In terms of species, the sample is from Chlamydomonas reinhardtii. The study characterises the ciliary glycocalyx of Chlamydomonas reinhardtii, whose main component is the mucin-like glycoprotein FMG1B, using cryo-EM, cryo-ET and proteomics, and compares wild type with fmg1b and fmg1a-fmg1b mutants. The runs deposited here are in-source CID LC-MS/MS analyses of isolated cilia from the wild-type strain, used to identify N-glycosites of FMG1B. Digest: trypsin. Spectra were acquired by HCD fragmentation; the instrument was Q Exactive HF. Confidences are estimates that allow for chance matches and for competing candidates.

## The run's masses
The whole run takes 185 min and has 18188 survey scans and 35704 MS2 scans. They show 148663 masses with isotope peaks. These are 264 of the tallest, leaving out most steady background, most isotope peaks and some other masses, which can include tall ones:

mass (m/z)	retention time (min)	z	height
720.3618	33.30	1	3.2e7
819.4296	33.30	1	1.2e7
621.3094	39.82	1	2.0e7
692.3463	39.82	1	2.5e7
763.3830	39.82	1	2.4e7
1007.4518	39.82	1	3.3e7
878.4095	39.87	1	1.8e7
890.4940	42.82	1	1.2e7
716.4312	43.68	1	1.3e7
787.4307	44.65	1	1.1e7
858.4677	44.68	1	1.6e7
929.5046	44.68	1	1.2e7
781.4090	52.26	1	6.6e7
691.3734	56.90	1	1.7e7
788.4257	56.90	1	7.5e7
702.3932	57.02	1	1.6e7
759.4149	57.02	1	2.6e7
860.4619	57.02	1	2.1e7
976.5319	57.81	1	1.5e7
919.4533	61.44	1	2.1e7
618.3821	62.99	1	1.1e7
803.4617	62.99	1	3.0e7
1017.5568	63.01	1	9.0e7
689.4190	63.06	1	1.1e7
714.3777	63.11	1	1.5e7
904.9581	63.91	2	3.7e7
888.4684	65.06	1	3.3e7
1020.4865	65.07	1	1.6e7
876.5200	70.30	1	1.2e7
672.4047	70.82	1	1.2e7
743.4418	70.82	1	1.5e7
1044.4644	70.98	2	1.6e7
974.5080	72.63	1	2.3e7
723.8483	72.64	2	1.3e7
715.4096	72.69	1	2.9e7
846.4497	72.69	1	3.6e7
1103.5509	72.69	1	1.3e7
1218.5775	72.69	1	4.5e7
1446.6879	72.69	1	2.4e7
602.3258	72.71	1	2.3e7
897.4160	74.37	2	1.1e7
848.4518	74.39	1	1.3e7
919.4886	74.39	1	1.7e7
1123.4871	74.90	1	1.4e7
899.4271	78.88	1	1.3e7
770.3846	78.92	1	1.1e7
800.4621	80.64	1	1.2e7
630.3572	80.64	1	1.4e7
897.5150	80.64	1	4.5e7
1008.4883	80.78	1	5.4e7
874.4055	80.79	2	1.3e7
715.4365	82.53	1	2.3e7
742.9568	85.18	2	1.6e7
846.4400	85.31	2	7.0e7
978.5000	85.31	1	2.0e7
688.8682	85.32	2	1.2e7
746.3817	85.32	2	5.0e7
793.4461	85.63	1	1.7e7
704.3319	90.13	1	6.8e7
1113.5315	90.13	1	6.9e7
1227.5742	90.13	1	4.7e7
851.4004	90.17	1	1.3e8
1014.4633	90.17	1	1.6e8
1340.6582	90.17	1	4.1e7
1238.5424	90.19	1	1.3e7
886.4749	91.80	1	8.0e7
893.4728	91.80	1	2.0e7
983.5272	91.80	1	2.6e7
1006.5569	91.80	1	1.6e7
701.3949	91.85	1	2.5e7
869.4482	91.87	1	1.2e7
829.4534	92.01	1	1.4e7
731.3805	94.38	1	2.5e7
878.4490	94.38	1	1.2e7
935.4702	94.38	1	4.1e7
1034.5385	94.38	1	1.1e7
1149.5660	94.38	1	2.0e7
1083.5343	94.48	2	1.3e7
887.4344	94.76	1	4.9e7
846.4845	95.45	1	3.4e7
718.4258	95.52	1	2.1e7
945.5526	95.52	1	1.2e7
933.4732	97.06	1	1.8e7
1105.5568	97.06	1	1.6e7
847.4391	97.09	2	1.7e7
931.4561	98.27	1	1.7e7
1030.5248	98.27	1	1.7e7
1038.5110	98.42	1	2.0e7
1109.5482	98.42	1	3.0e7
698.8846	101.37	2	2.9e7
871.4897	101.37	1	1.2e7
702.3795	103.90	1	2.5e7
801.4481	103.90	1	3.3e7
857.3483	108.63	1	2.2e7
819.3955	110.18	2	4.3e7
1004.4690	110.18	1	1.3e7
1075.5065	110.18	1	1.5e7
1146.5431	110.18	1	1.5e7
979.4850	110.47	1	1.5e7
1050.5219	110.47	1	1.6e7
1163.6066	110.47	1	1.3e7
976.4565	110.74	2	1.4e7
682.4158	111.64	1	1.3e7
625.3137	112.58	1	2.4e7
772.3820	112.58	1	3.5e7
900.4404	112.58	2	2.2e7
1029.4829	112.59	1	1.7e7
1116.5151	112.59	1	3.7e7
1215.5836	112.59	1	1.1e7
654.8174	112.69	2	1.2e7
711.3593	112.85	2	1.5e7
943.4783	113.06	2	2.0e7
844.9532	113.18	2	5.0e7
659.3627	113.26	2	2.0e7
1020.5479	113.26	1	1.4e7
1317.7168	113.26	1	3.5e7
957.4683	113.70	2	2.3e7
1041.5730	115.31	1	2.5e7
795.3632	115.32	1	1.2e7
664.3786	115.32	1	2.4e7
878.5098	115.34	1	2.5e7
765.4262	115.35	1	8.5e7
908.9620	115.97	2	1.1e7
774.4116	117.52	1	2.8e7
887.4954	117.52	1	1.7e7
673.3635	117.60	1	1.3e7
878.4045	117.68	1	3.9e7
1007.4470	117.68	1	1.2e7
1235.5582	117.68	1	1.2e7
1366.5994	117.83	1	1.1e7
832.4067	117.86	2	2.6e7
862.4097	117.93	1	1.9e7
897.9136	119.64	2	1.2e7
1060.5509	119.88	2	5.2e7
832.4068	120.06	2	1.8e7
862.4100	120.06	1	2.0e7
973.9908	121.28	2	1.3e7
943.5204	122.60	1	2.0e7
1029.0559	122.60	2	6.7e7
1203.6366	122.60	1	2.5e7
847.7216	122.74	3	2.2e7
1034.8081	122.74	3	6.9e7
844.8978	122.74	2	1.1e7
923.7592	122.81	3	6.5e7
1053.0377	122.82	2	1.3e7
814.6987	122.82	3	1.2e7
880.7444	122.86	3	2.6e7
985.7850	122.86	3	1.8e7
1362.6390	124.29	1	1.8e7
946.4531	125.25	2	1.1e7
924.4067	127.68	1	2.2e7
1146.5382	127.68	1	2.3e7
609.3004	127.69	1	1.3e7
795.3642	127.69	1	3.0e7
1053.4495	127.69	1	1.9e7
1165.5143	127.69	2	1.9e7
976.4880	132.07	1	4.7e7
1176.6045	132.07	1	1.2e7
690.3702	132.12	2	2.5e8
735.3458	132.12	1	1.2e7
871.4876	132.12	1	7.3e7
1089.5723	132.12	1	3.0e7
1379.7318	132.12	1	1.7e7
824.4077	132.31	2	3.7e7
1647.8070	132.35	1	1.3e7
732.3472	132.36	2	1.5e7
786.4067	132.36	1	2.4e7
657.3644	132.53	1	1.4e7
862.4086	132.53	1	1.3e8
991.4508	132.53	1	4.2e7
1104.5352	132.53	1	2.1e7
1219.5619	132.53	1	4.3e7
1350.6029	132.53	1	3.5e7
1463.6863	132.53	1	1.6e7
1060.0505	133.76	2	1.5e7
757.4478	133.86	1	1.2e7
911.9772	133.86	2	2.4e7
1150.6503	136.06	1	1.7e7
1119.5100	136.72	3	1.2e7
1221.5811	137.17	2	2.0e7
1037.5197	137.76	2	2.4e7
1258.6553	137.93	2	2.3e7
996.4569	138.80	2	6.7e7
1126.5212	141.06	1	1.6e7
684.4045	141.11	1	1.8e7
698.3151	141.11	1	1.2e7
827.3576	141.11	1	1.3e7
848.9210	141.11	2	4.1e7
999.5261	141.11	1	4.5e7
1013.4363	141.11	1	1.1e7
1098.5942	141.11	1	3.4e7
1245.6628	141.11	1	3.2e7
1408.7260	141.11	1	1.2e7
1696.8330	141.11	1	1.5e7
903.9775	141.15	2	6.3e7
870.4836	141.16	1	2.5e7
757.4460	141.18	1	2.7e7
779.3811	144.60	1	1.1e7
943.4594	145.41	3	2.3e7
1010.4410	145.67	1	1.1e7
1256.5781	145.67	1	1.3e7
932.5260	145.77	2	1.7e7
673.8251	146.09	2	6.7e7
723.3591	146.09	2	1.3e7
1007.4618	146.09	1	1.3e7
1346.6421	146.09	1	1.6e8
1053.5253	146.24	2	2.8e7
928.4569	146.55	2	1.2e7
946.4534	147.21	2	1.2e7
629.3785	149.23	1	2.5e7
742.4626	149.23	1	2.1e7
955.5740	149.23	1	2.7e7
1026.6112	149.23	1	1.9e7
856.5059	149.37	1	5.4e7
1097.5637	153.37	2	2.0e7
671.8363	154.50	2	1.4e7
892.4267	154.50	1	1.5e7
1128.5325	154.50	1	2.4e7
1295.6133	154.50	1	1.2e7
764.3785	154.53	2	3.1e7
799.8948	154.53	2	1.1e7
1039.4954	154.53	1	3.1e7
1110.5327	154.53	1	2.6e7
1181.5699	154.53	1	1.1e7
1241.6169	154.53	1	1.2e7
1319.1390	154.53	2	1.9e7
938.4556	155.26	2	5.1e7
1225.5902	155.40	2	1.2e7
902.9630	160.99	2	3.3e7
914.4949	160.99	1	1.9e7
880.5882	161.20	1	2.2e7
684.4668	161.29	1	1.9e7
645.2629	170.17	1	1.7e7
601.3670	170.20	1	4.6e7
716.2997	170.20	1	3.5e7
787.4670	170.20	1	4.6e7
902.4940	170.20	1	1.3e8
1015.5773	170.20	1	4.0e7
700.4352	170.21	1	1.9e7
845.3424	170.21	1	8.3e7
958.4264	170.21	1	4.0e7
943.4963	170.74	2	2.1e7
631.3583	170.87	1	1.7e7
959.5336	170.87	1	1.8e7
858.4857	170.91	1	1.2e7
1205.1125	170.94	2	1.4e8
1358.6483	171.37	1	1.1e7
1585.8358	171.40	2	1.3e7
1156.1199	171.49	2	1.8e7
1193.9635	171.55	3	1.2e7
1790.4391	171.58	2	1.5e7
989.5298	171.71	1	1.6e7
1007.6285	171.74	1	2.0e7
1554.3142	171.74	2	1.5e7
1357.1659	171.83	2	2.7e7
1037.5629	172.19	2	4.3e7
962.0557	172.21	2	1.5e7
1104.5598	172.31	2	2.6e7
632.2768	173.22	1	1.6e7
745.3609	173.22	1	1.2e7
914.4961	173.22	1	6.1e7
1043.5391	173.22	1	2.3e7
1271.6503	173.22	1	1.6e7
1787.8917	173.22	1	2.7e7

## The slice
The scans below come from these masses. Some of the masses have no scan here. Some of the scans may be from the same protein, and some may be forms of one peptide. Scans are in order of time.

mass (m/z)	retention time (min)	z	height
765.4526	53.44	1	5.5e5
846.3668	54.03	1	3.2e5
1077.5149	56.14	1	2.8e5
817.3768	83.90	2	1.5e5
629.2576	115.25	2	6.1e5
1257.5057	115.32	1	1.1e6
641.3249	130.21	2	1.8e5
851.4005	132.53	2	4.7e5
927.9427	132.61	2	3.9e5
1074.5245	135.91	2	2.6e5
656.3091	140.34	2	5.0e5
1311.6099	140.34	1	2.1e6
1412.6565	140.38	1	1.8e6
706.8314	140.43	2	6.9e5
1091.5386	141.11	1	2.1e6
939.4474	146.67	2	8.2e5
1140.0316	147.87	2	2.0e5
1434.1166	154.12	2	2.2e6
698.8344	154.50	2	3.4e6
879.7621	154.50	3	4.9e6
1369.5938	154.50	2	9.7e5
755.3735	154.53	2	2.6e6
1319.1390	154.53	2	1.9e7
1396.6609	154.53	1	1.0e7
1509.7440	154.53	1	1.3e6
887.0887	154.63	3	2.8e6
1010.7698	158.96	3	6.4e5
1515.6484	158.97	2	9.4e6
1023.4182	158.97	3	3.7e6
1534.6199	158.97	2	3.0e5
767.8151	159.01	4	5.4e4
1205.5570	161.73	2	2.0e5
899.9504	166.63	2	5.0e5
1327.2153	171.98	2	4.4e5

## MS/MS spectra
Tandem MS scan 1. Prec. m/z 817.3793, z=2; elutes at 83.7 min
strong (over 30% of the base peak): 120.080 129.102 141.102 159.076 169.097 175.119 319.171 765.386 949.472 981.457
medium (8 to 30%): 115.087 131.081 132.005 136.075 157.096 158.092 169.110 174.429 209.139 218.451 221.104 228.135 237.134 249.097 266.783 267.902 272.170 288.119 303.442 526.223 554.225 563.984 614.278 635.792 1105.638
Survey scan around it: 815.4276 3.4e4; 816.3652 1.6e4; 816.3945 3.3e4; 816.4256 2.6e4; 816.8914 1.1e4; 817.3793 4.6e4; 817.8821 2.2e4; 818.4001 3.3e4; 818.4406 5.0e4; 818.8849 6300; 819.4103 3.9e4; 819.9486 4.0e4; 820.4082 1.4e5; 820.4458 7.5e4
Top hit: SAEEHVTDFIADGSR (confident)
Source protein: Ion transport domain-containing protein (CHLRE_02g112200v5, A0A2K3E314)
Fragment matches:
120.080,imm F
131.081,a2
158.092,y1-NH3
159.076,b2
175.119,y1
209.139,internal HV-CO
237.134,internal HV
288.119,b3
319.171,y3
526.223,a5
554.225,b5
765.386,y7
981.457,y9

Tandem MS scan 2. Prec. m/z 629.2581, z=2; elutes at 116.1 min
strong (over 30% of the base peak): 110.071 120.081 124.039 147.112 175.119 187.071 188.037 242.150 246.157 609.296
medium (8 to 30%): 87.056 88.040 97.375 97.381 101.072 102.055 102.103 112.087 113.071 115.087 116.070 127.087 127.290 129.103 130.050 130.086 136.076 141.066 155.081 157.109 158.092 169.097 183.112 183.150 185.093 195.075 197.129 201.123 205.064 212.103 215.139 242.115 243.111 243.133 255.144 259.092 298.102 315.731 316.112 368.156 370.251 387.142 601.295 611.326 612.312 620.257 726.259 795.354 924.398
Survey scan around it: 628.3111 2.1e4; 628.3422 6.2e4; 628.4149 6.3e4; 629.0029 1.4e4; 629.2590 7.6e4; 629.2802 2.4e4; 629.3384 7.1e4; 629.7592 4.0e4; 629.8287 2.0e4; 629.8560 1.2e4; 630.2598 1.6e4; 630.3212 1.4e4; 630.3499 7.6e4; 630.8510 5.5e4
Top hit: GM[Oxidation]EEGEFSEAR (confident)
Source protein: Tubulin alpha-1 chain (TUBA1, P09204) (or a close relative)
Fragment matches:
102.055,imm E
112.087,imm R-NH3
120.081,imm F
141.066,b2-CH4SO
157.109,y1-H2O
158.092,y1-NH3
175.119,y1
205.064,b2
246.157,y2
298.102,internal EEG-H2O
316.112,internal EEG
609.296,y5
620.257,p-H2O++
795.354,y7
924.398,y8

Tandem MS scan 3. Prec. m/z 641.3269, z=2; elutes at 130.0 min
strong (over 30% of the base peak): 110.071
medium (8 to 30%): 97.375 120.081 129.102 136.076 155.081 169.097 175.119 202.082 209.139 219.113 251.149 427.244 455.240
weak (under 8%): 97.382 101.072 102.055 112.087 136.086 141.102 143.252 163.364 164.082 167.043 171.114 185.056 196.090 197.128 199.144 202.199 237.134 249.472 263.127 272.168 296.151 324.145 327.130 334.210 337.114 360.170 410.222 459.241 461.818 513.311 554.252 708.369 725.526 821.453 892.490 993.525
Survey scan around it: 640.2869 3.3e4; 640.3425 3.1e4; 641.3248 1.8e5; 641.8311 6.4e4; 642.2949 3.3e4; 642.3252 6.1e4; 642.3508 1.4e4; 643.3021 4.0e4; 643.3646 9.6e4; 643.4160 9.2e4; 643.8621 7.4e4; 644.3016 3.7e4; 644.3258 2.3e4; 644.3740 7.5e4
Top hit: SNSTAIGEIFSR (fairly confident)
Source protein: Tubulin alpha-1 chain (TUBA1, P09204) (or a close relative)
Fragment matches:
102.055,imm E
112.087,imm R-NH3
120.081,imm F
175.119,y1
185.056,b2-NH3
202.082,b2
708.369,y6
821.453,y7
892.490,y8
993.525,y9

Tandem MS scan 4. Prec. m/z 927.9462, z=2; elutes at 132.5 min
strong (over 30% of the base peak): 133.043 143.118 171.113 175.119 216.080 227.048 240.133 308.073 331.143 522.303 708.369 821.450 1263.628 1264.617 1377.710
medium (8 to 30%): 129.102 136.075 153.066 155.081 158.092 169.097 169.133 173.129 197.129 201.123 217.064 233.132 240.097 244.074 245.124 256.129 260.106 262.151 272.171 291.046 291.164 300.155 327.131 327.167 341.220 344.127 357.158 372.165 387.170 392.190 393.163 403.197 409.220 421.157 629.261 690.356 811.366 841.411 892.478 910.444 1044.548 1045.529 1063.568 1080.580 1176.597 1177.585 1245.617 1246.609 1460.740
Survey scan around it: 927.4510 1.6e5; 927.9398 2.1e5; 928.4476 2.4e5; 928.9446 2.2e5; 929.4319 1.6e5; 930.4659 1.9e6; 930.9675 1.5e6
Compared with scan 3, this peptide measures about 573.24 Da heavier. Recurring here: scan 3's y1, y6 and y7.
Top hit: AVC[Carbamidomethyl]M[Oxidation]ISN[Ammonia-loss]STAIGEIFSR (leaning)
Source protein: Tubulin alpha-1 chain (TUBA1, P09204) (or a close relative), if the peptide is right
Fragment matches:
133.043,imm C(cam)
143.118,a2
158.092,y1-NH3
171.113,b2
173.129,internal IS-CO
175.119,y1
201.123,internal IS
245.124,y2-NH3
260.106,internal VC[Carbamidomethyl]
262.151,y2
300.155,internal IGE
308.073,internal C[Carbamidomethyl]M[Oxidation]
331.143,b3
392.190,y3-NH3
409.220,y3
421.157,internal C[Carbamidomethyl]M[Oxidation]I
522.303,y4
690.356,y6-H2O
708.369,y6
821.450,y7
1177.585,y11
1246.609,y12-H2O
1264.617,y12
1377.710,y13
1460.740,y14-CH4SO

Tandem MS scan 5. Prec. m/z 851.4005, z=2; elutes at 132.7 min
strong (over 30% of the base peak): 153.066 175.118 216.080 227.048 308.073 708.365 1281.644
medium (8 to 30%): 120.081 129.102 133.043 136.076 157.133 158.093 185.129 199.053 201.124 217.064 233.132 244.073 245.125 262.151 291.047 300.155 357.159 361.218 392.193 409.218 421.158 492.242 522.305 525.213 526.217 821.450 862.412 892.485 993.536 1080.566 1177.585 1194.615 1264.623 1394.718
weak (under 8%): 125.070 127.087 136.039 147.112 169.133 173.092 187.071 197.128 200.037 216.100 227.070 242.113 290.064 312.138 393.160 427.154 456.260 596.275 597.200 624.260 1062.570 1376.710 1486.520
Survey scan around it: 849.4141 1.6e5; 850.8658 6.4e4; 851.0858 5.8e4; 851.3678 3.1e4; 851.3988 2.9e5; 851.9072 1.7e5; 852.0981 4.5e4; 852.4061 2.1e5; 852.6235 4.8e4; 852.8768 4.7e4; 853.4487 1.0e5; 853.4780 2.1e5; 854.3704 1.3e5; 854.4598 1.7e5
Relative to scan 3, this peptide measures about 420.15 Da heavier. Shared peaks include scan 3's y1, y6, y7, y8 and y9.
Top hit: C[Carbamidomethyl]M[Oxidation]ISNSTAIGEIFSR (confident)
Source protein: Tubulin alpha-1 chain (TUBA1, P09204) (or a close relative)
Fragment matches:
120.081,imm F
133.043,a1
157.133,internal AI-CO
158.093,y1-NH3
173.092,internal TA
175.118,y1
185.129,internal AI
187.071,internal GE
201.124,internal IS
244.073,b2-CH4SO
245.125,y2-NH3
262.151,y2
290.064,b2-H2O
300.155,internal IGE
308.073,b2
357.159,b3-CH4SO
392.193,y3-NH3
393.160,a3
409.218,y3
421.158,b3
522.305,y4
708.365,y6
821.450,y7
892.485,y8
993.536,y9
1062.570,y10-H2O
1080.566,y10
1177.585,y11-NH3
1194.615,y11
1264.623,y12-NH3
1281.644,y12
1376.710,y13-H2O
1394.718,y13

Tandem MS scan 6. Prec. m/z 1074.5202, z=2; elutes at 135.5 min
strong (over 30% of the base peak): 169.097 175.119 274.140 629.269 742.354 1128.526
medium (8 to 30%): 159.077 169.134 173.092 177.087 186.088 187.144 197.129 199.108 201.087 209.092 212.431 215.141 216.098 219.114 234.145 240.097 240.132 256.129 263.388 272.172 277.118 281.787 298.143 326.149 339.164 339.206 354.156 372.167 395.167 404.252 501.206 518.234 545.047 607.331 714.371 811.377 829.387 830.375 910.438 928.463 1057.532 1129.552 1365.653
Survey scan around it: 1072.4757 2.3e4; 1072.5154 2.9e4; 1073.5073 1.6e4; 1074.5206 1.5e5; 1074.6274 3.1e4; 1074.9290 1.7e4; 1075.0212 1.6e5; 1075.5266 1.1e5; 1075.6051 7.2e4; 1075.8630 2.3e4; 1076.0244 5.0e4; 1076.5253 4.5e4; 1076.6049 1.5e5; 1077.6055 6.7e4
Top hit: AYHEQLSVAEITNAAFEPAS (fairly confident)
Source protein: Tubulin alpha-1 chain (TUBA1, P09204) (or a close relative)
Fragment matches:
159.077,y2-H2O
169.097,internal PA
173.092,internal AE-CO
177.087,y2
186.088,internal NA
187.144,internal IT-CO
197.129,internal IT-H2O
201.087,internal AE
215.141,internal IT
216.098,internal TN
219.114,internal AF
256.129,y3-H2O
274.140,y3
277.118,internal FE
354.156,b3-H2O
372.167,b3
395.167,internal HEQ
501.206,b4
629.269,b5
742.354,b6
811.377,b7-H2O
829.387,b7
910.438,b8-H2O
928.463,b8
1128.526,b10

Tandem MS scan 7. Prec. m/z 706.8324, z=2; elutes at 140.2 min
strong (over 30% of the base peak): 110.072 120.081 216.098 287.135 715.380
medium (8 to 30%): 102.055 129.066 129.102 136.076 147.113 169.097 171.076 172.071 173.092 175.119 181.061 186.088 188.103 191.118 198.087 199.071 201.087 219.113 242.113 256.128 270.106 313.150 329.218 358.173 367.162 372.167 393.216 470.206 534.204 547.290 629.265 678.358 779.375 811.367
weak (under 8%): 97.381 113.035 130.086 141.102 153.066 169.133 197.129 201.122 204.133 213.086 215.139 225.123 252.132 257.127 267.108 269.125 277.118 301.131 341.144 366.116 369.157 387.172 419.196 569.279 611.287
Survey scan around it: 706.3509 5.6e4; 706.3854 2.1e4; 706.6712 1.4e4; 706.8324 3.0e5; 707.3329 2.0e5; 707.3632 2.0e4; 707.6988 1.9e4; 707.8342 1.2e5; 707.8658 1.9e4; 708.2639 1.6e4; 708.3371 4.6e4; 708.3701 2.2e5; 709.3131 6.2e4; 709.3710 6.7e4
Top hit: TNAAFEPASMM[Oxidation]VK (fairly confident) / TNAAFEPASM[Oxidation]MVK (doubtful)
Too few site-determining ions to place the modification firmly.
Source protein: Tubulin alpha-1 chain (TUBA1, P09204) (or a close relative)
Fragment matches, assuming the first:
102.055,imm E
120.081,imm F
129.102,y1-H2O
130.086,y1-NH3
147.113,y1
188.103,a2
198.087,b2-H2O
199.071,b2-NH3
216.098,b2
256.128,internal PAS
257.127,internal NAA
269.125,b3-H2O
270.106,b3-NH3
287.135,b3
329.218,y3-CH4SO
341.144,b4-NH3
358.173,b4
366.116,internal SMM[Oxidation]
387.172,internal PASM
393.216,y3
534.204,internal PASMM[Oxidation]
547.290,y5-CH4SO
611.287,y5
715.380,y7-CH4SO
779.375,y7

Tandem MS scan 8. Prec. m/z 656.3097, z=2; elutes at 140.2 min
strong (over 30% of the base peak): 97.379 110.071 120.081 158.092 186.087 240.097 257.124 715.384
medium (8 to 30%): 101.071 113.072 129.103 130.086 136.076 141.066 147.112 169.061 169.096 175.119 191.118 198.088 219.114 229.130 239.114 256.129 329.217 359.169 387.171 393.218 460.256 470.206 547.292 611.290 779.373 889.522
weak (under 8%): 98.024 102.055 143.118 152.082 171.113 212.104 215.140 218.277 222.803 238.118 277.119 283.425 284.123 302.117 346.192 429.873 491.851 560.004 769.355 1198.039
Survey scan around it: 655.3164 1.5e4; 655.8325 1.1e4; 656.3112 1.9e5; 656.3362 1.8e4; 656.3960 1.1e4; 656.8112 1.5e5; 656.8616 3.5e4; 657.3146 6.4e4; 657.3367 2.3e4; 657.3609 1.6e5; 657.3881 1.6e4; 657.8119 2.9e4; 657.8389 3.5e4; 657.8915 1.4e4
Relative to scan 7, the neutral mass is about 101.05 Da lighter. Recurring here: scan 7's y1, y3, y5 and y7. Moved by the same mass: scan 7's b3 to 186.087 (b2 here), b4 to 257.124 (b3 here).
Top hit: NAAFEPASMM[Oxidation]VK (fairly confident) / NAAFEPASM[Oxidation]MVK (doubtful)
Too few site-determining ions to place the modification firmly.
Source protein: Tubulin alpha-1 chain (TUBA1, P09204) (or a close relative)
Fragment matches, assuming the first:
102.055,imm E
120.081,imm F
129.103,y1-H2O
130.086,y1-NH3
147.112,y1
158.092,a2
169.061,b2-NH3
169.096,internal PA
186.087,b2
191.118,internal AF-CO
219.114,internal AF
229.130,a3
238.118,internal PAS-H2O
239.114,b3-H2O
240.097,b3-NH3
256.129,internal PAS
257.124,b3
277.119,internal FE
329.217,y3-CH4SO
387.171,b4-NH3
393.218,y3
460.256,y4-CH4SO
547.292,y5-CH4SO
611.290,y5
715.384,y7-CH4SO
779.373,y7

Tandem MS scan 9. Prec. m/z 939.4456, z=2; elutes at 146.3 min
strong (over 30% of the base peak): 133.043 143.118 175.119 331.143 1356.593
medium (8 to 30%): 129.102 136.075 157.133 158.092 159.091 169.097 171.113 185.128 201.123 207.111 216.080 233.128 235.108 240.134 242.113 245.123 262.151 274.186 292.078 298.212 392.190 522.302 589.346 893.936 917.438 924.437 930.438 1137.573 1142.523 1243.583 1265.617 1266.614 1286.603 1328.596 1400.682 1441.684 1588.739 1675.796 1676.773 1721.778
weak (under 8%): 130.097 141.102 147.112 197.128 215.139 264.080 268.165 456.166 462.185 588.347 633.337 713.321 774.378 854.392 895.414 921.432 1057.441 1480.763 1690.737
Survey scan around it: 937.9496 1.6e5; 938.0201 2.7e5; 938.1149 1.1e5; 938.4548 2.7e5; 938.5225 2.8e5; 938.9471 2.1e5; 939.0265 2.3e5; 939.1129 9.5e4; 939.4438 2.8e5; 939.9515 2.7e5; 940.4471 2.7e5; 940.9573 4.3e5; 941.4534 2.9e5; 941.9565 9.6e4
Top hit: AVC[Carbamidomethyl]MISNSTAIGEIFSR + a sodium ion in place of a proton (+21.982 Da) (site open) (tentative)
Source protein: Tubulin alpha-1 chain (TUBA1, P09204) (or a close relative), if the peptide is right
Fragment matches:
133.043,imm C(cam)
143.118,a2
157.133,internal AI-CO
158.092,y1-NH3
171.113,b2
175.119,y1
185.128,internal AI
201.123,internal IS
207.111,internal FS-CO
235.108,internal FS
245.123,y2-NH3
262.151,y2
292.078,internal C[Carbamidomethyl]M
331.143,b3
392.190,y3-NH3
462.185,b4
522.302,y4
713.321,y6-NH3
774.378,y14++
854.392,y15++
895.414,y16-NH3++
930.438,p-H2O++
1286.603,y12-NH3
1328.596,a13
1356.593,b13
1690.737,y15-NH3

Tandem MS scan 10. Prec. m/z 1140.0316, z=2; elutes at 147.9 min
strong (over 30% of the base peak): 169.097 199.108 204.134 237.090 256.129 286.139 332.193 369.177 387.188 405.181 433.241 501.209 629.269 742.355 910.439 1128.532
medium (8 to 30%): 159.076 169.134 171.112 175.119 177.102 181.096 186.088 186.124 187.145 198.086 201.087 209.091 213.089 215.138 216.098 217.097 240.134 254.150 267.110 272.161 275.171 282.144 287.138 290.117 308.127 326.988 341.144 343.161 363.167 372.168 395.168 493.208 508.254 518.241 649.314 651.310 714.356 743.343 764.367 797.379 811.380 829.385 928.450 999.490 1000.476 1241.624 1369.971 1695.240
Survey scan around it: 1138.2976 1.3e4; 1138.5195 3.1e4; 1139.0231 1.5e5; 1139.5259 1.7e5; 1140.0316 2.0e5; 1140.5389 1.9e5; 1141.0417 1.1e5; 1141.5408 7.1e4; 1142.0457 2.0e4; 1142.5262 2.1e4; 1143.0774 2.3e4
Compared with scan 6, this peptide measures about 131.02 Da heavier. The peaks in common include scan 6's b3, b4, b5, b6, b7, b8 and b10.
Top hit: AYHEQLSVAEITNAAFEPASM (confident)
Source protein: Tubulin alpha-1 chain (TUBA1, P09204) (or a close relative)
Fragment matches:
217.097,b2-H2O
237.090,y2
256.129,internal PAS
287.138,internal TNA
290.117,y3-H2O
308.127,y3
372.168,b3
387.188,internal SVAE
395.168,internal HEQ
405.181,y4
501.209,b4
508.254,internal HEQL
629.269,b5
714.356,a6
742.355,b6
811.380,b7-H2O
829.385,b7
910.439,b8-H2O
928.450,b8
999.490,b9
1128.532,b10
1241.624,b11

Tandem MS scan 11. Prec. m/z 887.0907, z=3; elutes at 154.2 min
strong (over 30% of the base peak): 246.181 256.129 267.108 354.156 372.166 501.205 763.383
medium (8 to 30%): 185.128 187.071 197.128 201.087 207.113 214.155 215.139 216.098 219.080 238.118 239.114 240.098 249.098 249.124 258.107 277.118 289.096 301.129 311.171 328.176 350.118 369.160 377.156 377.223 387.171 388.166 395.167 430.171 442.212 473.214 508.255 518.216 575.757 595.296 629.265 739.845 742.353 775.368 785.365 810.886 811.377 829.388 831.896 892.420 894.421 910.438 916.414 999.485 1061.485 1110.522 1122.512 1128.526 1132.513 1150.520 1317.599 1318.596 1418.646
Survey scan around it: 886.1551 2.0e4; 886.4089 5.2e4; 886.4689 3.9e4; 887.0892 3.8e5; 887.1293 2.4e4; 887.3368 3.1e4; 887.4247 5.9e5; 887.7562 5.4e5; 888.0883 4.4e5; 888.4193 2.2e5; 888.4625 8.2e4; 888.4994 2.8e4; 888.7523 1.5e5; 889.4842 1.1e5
Against scan 10, the neutral mass is about 380.20 Da heavier. The peaks in common include that scan's b3, b4, b5, b6, b7 and b9.
Top hit: AYHEQLSVAEITNAAFEPASMMVK and a sodium ion in place of a proton (+21.982 Da), position not fixed by the fragments (fairly confident)
Source protein: Tubulin alpha-1 chain (TUBA1, P09204) (or a close relative)
Fragment matches:
197.128,internal IT-H2O
207.113,a2
215.139,internal IT
216.098,internal TN
219.080,internal SM
238.118,internal PAS-H2O
239.114,internal HE-CO
240.098,internal EQ-H2O
246.181,y2
249.098,internal HE-H2O
249.124,internal FE-CO
256.129,internal PAS
258.107,internal EQ
267.108,internal HE
277.118,internal FE
301.129,internal YH
350.118,internal SMM
354.156,b3-H2O
372.166,b3
377.156,internal HEQ-H2O
377.223,y3
387.171,internal PASM
395.167,internal HEQ
430.171,internal YHE
473.214,a4
501.205,b4
508.255,y4
575.757,b10++
595.296,y5
629.265,b5
739.845,b13++
742.353,b6
763.383,y7
775.368,b14++
810.886,b15++
811.377,b7-H2O
829.388,b7
892.420,y8
910.438,b8-H2O
999.485,b9
1110.522,y10
1122.512,a10
1132.513,b10-H2O
1150.520,b10

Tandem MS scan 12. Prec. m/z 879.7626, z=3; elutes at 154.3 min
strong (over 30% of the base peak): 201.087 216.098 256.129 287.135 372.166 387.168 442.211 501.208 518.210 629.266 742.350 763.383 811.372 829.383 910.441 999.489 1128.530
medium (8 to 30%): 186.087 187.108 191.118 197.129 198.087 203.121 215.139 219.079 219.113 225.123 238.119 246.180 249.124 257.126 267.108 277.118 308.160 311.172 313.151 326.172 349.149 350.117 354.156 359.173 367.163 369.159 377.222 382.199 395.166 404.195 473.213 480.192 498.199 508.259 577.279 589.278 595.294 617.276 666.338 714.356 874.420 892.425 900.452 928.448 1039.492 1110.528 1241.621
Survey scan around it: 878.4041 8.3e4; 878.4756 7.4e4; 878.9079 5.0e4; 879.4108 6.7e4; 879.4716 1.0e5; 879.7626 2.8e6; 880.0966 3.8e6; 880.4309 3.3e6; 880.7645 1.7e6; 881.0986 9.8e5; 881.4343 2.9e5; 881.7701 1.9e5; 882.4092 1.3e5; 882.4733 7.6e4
Against scan 11, the neutral mass is about 21.98 Da lighter. Shared peaks include that scan's b9, y2, y3, y4, y5, y7, y8 and y10. Shifted by that mass: scan 11's b10 to 1128.530.
Top hit: AYHEQLSVAEITNAAFEPASMMVK (confident)
Source protein: Tubulin alpha-1 chain (TUBA1, P09204) (or a close relative)
Fragment matches:
186.087,internal NA
187.108,internal SV
191.118,internal AF-CO
197.129,internal IT-H2O
198.087,internal TN-H2O
201.087,internal AE
215.139,internal IT
216.098,internal TN
219.079,internal SM
219.113,internal AF
238.119,internal PAS-H2O
246.180,y2
249.124,internal FE-CO
256.129,internal PAS
257.126,internal NAA
267.108,internal HE
277.118,internal FE
287.135,internal TNA
350.117,internal SMM
354.156,b3-H2O
372.166,b3
377.222,y3
382.199,y7++
387.168,internal PASM
395.166,internal HEQ
404.195,internal NAAF
473.213,a4
501.208,b4
508.259,y4
518.210,internal PASMM
577.279,y5-H2O
595.294,y5
617.276,internal PASMMV
629.266,b5
714.356,a6
742.350,b6
763.383,y7
811.372,b7-H2O
829.383,b7
874.420,y8-H2O
892.425,y8
900.452,a8
910.441,b8-H2O
928.448,b8
999.489,b9
1039.492,y9
1110.528,y10
1128.530,b10
1241.621,b11

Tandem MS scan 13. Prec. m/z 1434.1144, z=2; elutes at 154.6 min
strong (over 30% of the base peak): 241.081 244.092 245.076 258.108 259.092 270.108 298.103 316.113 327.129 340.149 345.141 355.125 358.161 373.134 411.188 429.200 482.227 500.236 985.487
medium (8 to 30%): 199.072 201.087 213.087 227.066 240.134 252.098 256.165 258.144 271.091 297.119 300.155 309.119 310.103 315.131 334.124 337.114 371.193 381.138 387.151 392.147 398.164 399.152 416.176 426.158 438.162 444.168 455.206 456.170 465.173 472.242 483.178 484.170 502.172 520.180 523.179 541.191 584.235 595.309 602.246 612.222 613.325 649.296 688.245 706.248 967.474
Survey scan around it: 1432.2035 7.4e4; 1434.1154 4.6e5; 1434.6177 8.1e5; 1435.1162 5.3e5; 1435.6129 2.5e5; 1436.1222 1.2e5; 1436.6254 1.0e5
Top hit: EDLAALEKDFEEVGAESAEGAGEGEGEE (fairly confident)
Source protein: Tubulin alpha-1 chain (TUBA1, P09204) (or a close relative)
Fragment matches:
227.066,b2-H2O
244.092,internal GEG
245.076,b2
256.165,internal LAA
258.108,internal GAE
259.092,y2-H2O
300.155,internal DLA
315.131,internal EGAG
316.113,y3-H2O
334.124,y3
340.149,b3-H2O
345.141,internal GAES
358.161,b3
371.193,internal DLAA
373.134,internal GEGE
392.147,internal DFE
411.188,b4-H2O
429.200,b4
472.242,a5
482.227,b5-H2O
500.236,b5
502.172,y5-H2O
520.180,y5
595.309,b6-H2O
613.325,b6
688.245,y7-H2O
706.248,y7
967.474,b9-H2O
985.487,b9

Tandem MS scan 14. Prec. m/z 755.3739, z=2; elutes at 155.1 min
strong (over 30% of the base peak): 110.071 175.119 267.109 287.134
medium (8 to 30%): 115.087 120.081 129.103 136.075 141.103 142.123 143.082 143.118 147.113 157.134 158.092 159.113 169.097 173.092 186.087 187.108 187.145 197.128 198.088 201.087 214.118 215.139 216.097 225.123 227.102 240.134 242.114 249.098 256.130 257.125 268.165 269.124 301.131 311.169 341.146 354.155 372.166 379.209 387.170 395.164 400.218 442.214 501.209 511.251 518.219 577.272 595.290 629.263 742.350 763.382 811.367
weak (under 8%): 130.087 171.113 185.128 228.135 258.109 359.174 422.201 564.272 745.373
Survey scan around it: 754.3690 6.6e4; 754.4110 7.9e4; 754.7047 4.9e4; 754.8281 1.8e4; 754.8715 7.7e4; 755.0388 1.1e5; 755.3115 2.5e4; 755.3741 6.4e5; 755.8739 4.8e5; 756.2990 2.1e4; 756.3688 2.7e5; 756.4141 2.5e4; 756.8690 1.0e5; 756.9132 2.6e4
Top hit: ITNAAFEPASMMVK (fairly confident)
Source protein: Tubulin alpha-1 chain (TUBA1, P09204) (or a close relative)
Fragment matches:
120.081,imm F
129.103,y1-H2O
130.087,y1-NH3
147.113,y1
187.145,a2
197.128,b2-H2O
215.139,b2
311.169,b3-H2O
400.218,b4
511.251,y9-H2O++
577.272,y5-H2O
595.290,y5
745.373,y7-H2O
763.382,y7

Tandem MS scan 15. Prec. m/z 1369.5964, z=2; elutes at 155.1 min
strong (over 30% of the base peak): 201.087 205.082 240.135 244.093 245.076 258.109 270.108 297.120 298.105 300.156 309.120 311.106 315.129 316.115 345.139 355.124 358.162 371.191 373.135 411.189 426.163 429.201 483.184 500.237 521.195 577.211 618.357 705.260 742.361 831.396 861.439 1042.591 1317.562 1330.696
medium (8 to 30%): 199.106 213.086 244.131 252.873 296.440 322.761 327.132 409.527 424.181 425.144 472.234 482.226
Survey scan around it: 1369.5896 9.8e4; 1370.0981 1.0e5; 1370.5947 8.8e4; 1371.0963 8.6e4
Relative to scan 13, the neutral mass is about 129.04 Da lighter. The peaks in common include that scan's b2, b3, b4 and b5. Shifted by that mass: that scan's y3 to 205.082 (y2 here), y7 to 577.211 (y6 here).
Top hit: EDLAALEKDFEEVGAESAEGAGEGEGE (fairly confident)
Source protein: Tubulin alpha-1 chain (TUBA1, P09204) (or a close relative)
Fragment matches:
205.082,y2
244.093,internal GEG
245.076,b2
258.109,internal GAE
300.156,internal DLA
315.129,internal EGAG
316.115,y3-H2O
345.139,internal GAES
358.162,b3
371.191,internal DLAA
373.135,y4-H2O
411.189,b4-H2O
429.201,b4
482.226,b5-H2O
500.237,b5
577.211,y6
705.260,y8
742.361,b7

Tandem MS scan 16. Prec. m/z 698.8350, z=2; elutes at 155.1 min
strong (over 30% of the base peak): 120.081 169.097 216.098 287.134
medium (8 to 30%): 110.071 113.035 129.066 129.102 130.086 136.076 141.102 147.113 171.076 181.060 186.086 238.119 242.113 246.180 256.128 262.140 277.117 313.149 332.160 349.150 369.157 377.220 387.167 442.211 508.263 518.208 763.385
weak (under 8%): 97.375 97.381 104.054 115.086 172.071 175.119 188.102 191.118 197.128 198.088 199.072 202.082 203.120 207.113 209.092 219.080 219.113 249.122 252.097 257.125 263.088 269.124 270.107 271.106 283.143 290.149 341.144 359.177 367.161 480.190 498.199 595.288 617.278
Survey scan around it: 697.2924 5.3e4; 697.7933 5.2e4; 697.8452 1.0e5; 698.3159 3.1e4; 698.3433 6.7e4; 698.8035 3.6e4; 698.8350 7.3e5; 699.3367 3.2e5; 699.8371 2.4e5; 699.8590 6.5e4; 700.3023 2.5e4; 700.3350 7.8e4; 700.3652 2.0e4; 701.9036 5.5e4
Against scan 7, this peptide measures about 15.99 Da lighter. Recurring here: scan 7's b2, b3 and y1. Moved by the same mass: that scan's y3 to 377.220, y5 to 595.288, y7 to 763.385.
Top hit: TNAAFEPASMMVK (confident)
Source protein: Tubulin alpha-1 chain (TUBA1, P09204) (or a close relative)
Fragment matches:
104.054,imm M
120.081,imm F
129.102,y1-H2O
130.086,y1-NH3
141.102,internal PA-CO
147.113,y1
169.097,internal PA
186.086,internal NA
188.102,a2
191.118,internal AF-CO
198.088,b2-H2O
199.072,b2-NH3
216.098,b2
219.080,internal SM
219.113,internal AF
238.119,internal PAS-H2O
246.180,y2
249.122,internal FE-CO
256.128,internal PAS
257.125,internal NAA
263.088,internal MM
269.124,b3-H2O
270.107,b3-NH3
277.117,internal FE
287.134,b3
290.149,internal AAF
341.144,b4-NH3
377.220,y3
387.167,internal PASM
508.263,y4
518.208,internal PASMM
595.288,y5
617.278,internal PASMMV
763.385,y7

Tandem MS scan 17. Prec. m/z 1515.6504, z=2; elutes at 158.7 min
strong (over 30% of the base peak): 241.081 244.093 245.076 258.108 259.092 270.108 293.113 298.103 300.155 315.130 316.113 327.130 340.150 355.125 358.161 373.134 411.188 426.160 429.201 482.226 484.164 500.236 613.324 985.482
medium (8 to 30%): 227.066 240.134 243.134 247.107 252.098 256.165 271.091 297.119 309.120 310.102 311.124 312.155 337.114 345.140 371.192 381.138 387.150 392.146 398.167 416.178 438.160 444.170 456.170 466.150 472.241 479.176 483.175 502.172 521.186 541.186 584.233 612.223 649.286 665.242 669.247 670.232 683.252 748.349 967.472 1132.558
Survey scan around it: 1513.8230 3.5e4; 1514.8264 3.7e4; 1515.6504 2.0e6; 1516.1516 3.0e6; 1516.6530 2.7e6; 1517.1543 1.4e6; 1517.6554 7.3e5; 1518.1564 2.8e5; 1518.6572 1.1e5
Relative to scan 13, this peptide measures about 163.07 Da heavier. The peaks in common include scan 13's b2, b3, b4, b5, b6 and b9. Shifted by that mass: that scan's y5 to 683.252 (y6 here).
Top hit: EDLAALEKDFEEVGAESAEGAGEGEGEEY (fairly confident)
Source protein: Tubulin alpha-1 chain (TUBA1, P09204) (or a close relative)
Fragment matches:
227.066,b2-H2O
244.093,internal GEG
245.076,b2
256.165,internal LAA
258.108,internal GAE
293.113,y2-H2O
298.103,internal EGE-H2O
300.155,internal DLA
311.124,y2
315.130,internal EGAG
316.113,internal EGE
340.150,b3-H2O
345.140,internal GAES
358.161,b3
371.192,internal DLAA
373.134,internal GEGE
392.146,internal DFE
411.188,b4-H2O
429.201,b4
472.241,a5
479.176,y4-H2O
482.226,b5-H2O
500.236,b5
521.186,internal DFEE
613.324,b6
665.242,y6-H2O
683.252,y6
967.472,b9-H2O
985.482,b9
1132.558,b10

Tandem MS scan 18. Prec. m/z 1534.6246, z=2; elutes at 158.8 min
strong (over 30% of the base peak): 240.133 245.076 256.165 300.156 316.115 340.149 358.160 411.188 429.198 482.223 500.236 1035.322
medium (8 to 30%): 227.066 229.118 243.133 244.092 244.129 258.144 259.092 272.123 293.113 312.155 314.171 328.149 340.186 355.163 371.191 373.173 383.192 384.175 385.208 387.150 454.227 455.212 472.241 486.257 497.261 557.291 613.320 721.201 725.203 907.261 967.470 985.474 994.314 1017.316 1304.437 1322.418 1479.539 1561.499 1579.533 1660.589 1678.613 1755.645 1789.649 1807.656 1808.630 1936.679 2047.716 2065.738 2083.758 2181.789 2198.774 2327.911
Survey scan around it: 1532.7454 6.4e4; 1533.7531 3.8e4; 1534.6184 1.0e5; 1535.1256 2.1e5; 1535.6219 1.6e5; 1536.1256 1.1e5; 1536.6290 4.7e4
Against scan 17, the neutral mass is about 37.95 Da heavier. Recurring here: scan 17's b2, b3, b4, b5, b6 and b9. Shifted by that mass: that scan's y6 to 721.201.
Top hit: EDLAALEKDFEEVGAESAEGAGEGEGEEY and a calcium ion in place of two protons (+37.947 Da), position not fixed by the fragments (fairly confident)
Source protein: Tubulin alpha-1 chain (TUBA1, P09204) (or a close relative)
Fragment matches:
227.066,b2-H2O
229.118,internal DL
240.133,internal EK-H2O
243.133,internal LE
244.092,internal GEG
244.129,internal KD
245.076,b2
256.165,internal LAA
258.144,internal EK
259.092,internal EE
293.113,y2-H2O
300.156,internal DLA
314.171,internal ALE
316.115,internal GEE
340.149,b3-H2O
355.163,internal EKD-H2O
358.160,b3
371.191,internal DLAA
373.173,internal EKD
385.208,internal AALE
411.188,b4-H2O
429.198,b4
472.241,a5
482.223,b5-H2O
486.257,internal LEKD
500.236,b5
613.320,b6
721.201,y6
907.261,y8
967.470,b9-H2O
985.474,b9
1017.316,y10-H2O
1035.322,y10
1304.437,y13-H2O
1322.418,y13
1579.533,y16
1660.589,y17-H2O
1678.613,y17
1789.649,y18-H2O
1807.656,y18
1936.679,y19
2065.738,y20-H2O
2083.758,y20
2198.774,y21

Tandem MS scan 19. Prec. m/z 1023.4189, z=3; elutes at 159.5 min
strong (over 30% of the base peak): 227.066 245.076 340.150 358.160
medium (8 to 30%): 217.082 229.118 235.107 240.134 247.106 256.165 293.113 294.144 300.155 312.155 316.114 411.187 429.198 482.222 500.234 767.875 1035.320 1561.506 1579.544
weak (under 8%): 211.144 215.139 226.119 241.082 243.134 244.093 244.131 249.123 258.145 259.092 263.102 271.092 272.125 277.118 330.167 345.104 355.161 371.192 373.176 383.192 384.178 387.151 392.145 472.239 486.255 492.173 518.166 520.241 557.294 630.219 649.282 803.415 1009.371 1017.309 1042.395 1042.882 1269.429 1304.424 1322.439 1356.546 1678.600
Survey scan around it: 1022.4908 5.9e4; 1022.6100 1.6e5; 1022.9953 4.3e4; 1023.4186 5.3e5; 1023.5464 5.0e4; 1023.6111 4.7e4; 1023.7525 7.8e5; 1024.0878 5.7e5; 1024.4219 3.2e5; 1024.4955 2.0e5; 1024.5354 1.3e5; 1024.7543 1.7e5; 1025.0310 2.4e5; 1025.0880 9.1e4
Top hit: EDLAALEKDFEEVGAESAEGAGEGEGEEY with a calcium ion in place of two protons (+37.947 Da) (unlocalised) (tentative)
Source protein: Tubulin alpha-1 chain (TUBA1, P09204) (or a close relative), if the peptide is right
Fragment matches:
215.139,internal LE-CO
217.082,a2
227.066,b2-H2O
229.118,internal DL
235.107,internal DF-CO
240.134,internal EK-H2O
241.082,internal EE-H2O
243.134,internal LE
244.093,internal GEG
244.131,internal KD
245.076,b2
249.123,internal FE-CO
256.165,internal LAA
258.145,internal EK
259.092,internal EE
263.102,internal DF
277.118,internal FE
293.113,y2-H2O
300.155,internal DLA
316.114,internal EGE
330.167,a3
340.150,b3-H2O
358.160,b3
371.192,internal DLAA
392.145,internal DFE
411.187,b4-H2O
429.198,b4
472.239,a5
482.222,b5-H2O
486.255,internal LEKD
500.234,b5
520.241,internal EKDF
1017.309,y10-H2O
1035.320,y10
1304.424,y13-H2O
1322.439,y13
1579.544,y16
1678.600,y17

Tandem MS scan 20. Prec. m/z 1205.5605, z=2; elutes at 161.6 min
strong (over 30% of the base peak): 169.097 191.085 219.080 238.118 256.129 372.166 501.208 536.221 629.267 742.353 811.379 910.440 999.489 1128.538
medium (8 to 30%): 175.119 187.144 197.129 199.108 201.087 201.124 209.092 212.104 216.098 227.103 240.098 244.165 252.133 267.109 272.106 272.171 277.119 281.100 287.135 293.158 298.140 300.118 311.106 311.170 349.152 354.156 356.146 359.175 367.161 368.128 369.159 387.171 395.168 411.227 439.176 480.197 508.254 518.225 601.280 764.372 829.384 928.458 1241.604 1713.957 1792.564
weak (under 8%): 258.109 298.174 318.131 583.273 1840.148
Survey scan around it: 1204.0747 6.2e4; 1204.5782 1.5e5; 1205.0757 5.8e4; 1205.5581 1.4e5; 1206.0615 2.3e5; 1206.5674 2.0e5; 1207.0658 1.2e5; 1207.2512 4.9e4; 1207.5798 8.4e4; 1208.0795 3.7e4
Against scan 10, the neutral mass is about 131.06 Da heavier. The peaks in common include that scan's b4, b5, b6, b7, b8, b9, b10 and b11. Moved by the same mass: that scan's y3 to 439.176 (y4 here).
Top hit: AYHEQLSVAEITNAAFEPASMM (confident)
Source protein: Tubulin alpha-1 chain (TUBA1, P09204) (or a close relative)
Fragment matches:
238.118,internal PAS-H2O
256.129,internal PAS
281.100,y2
287.135,internal TNA
298.140,internal EPA
354.156,b3-H2O
368.128,y3
372.166,b3
387.171,internal PASM
395.168,internal HEQ
439.176,y4
501.208,b4
508.254,internal HEQL
536.221,y5
629.267,b5
742.353,b6
764.372,b14++
811.379,b7-H2O
829.384,b7
910.440,b8-H2O
928.458,b8
999.489,b9
1128.538,b10
1241.604,b11

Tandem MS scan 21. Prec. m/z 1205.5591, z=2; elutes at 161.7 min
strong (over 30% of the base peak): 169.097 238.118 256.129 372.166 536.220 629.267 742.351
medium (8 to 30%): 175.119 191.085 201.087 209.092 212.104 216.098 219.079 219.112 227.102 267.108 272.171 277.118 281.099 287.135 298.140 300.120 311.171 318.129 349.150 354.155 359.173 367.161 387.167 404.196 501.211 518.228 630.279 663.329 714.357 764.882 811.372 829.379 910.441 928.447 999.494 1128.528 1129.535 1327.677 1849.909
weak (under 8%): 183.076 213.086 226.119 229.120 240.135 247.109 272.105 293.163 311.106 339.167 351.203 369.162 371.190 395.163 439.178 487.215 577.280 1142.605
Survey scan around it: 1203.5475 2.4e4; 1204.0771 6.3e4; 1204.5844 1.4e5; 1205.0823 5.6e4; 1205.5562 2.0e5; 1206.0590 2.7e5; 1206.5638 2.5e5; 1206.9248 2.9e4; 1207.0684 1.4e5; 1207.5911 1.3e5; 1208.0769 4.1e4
The same precursor as scan 20 and at about the same time. Recurring here: that scan's b5, b6, b7, b8, b9, b10, y2 and y5.
Top hit: AYHEQLSVAEITNAAFEPASMM (fairly confident)
Source protein: Tubulin alpha-1 chain (TUBA1, P09204) (or a close relative)
Fragment matches:
238.118,internal PAS-H2O
256.129,internal PAS
281.099,y2
287.135,internal TNA
298.140,internal EPA
354.155,b3-H2O
371.190,internal EQL
372.166,b3
387.167,internal PASM
501.211,b4
536.220,y5
629.267,b5
663.329,b12-NH3++
714.357,a6
742.351,b6
811.372,b7-H2O
829.379,b7
910.441,b8-H2O
928.447,b8
999.494,b9
1128.528,b10
1129.535,b10 isotope

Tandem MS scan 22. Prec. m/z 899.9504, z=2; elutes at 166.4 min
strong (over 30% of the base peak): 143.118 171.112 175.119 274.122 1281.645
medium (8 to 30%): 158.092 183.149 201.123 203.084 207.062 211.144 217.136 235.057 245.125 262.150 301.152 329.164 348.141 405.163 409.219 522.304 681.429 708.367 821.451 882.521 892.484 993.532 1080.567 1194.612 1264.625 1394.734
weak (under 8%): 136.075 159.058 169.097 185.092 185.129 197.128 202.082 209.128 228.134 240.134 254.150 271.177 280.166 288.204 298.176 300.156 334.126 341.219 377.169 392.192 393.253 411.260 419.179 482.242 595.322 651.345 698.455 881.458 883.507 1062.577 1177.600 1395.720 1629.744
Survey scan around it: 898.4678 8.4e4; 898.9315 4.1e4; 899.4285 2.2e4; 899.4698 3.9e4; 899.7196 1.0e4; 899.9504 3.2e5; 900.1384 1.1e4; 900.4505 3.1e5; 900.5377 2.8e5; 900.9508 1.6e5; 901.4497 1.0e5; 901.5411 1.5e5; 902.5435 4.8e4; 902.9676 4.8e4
Compared with scan 3, this peptide measures about 517.25 Da heavier. Shared peaks include scan 3's y1, y6, y7, y8 and y9.
Top hit: AVCMISNSTAIGEIFSR (confident)
Source protein: Tubulin alpha-1 chain (TUBA1, P09204) (or a close relative)
Fragment matches:
143.118,a2
158.092,y1-NH3
171.112,b2
175.119,y1
185.129,internal AI
201.123,internal IS
202.082,internal SN
203.084,internal VC
207.062,internal CM-CO
235.057,internal CM
245.125,y2-NH3
262.150,y2
274.122,b3
300.156,internal IGE
334.126,internal VCM
348.141,internal CMI
377.169,a4
392.192,y3-NH3
405.163,b4
409.219,y3
522.304,y4
651.345,y5
708.367,y6
821.451,y7
892.484,y8
993.532,y9
1080.567,y10
1194.612,y11
1264.625,y12-NH3
1281.645,y12
1394.734,y13

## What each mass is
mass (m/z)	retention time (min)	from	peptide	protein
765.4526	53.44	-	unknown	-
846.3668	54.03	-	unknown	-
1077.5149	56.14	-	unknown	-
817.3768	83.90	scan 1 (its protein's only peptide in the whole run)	SAEEHVTDFIADGSR	Ion transport domain-containing protein (A0A2K3E314) (rests on one peptide)
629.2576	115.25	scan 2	GM[Oxidation]EEGEFSEAR	TUBA1 (or a close relative)
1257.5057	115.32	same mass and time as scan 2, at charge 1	GM[Oxidation]EEGEFSEAR	TUBA1 (or a close relative)
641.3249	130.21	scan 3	SNSTAIGEIFSR	TUBA1 (or a close relative)
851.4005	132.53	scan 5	C[Carbamidomethyl]M[Oxidation]ISNSTAIGEIFSR	TUBA1 (or a close relative)
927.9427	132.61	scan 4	AVC[Carbamidomethyl]M[Oxidation]ISN[Ammonia-loss]STAIGEIFSR (uncertain)	TUBA1 (or a close relative), if the peptide is right
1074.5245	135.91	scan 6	AYHEQLSVAEITNAAFEPAS	TUBA1 (or a close relative)
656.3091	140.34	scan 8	NAAFEPASMM[Oxidation]VK (site uncertain)	TUBA1 (or a close relative)
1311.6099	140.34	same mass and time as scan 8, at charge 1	NAAFEPASMM[Oxidation]VK (site uncertain)	TUBA1 (or a close relative)
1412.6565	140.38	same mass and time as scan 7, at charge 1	TNAAFEPASMM[Oxidation]VK (site uncertain)	TUBA1 (or a close relative)
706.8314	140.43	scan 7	TNAAFEPASMM[Oxidation]VK (site uncertain)	TUBA1 (or a close relative)
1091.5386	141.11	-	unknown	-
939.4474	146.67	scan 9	AVC[Carbamidomethyl]MISNSTAIGEIFSR + a sodium ion in place of a proton (+21.982 Da) (site open) (only a guess)	TUBA1 (or a close relative), if the peptide is right
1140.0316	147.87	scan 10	AYHEQLSVAEITNAAFEPASM	TUBA1 (or a close relative)
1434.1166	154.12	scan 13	EDLAALEKDFEEVGAESAEGAGEGEGEE	TUBA1 (or a close relative)
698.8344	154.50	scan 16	TNAAFEPASMMVK	TUBA1 (or a close relative)
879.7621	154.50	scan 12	AYHEQLSVAEITNAAFEPASMMVK	TUBA1 (or a close relative)
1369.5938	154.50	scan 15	EDLAALEKDFEEVGAESAEGAGEGEGE	TUBA1 (or a close relative)
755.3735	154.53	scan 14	ITNAAFEPASMMVK	TUBA1 (or a close relative)
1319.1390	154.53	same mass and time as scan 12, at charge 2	AYHEQLSVAEITNAAFEPASMMVK	TUBA1 (or a close relative)
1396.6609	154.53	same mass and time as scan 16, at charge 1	TNAAFEPASMMVK	TUBA1 (or a close relative)
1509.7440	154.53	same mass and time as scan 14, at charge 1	ITNAAFEPASMMVK	TUBA1 (or a close relative)
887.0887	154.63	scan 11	AYHEQLSVAEITNAAFEPASMMVK plus a sodium ion in place of a proton (+21.982 Da), site not determined	TUBA1 (or a close relative)
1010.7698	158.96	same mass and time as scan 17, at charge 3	EDLAALEKDFEEVGAESAEGAGEGEGEEY	TUBA1 (or a close relative)
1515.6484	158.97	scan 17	EDLAALEKDFEEVGAESAEGAGEGEGEEY	TUBA1 (or a close relative)
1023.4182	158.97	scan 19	EDLAALEKDFEEVGAESAEGAGEGEGEEY with a calcium ion in place of two protons (+37.947 Da); the site is not settled (only a guess)	TUBA1 (or a close relative), if the peptide is right
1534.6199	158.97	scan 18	EDLAALEKDFEEVGAESAEGAGEGEGEEY + a calcium ion in place of two protons (+37.947 Da) (site open)	TUBA1 (or a close relative)
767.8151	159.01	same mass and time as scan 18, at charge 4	EDLAALEKDFEEVGAESAEGAGEGEGEEY with a calcium ion in place of two protons (+37.947 Da); the site is not settled	TUBA1 (or a close relative)
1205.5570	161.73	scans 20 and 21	AYHEQLSVAEITNAAFEPASMM	TUBA1 (or a close relative)
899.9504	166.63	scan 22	AVCMISNSTAIGEIFSR	TUBA1 (or a close relative)
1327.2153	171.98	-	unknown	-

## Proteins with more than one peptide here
- Scans 2, 3, 5, 6, 7, 8, 10, 11, 12, 13, 14, 15, 16, 17, 18, 20, 21 and 22: 14 peptides of Tubulin alpha-1 chain (TUBA1, P09204). These scans cover residues 281-304, 374-390 and 412-451 of its 451 residues. Each could also come from a close relative. Scans 4, 9 and 19 may belong here too.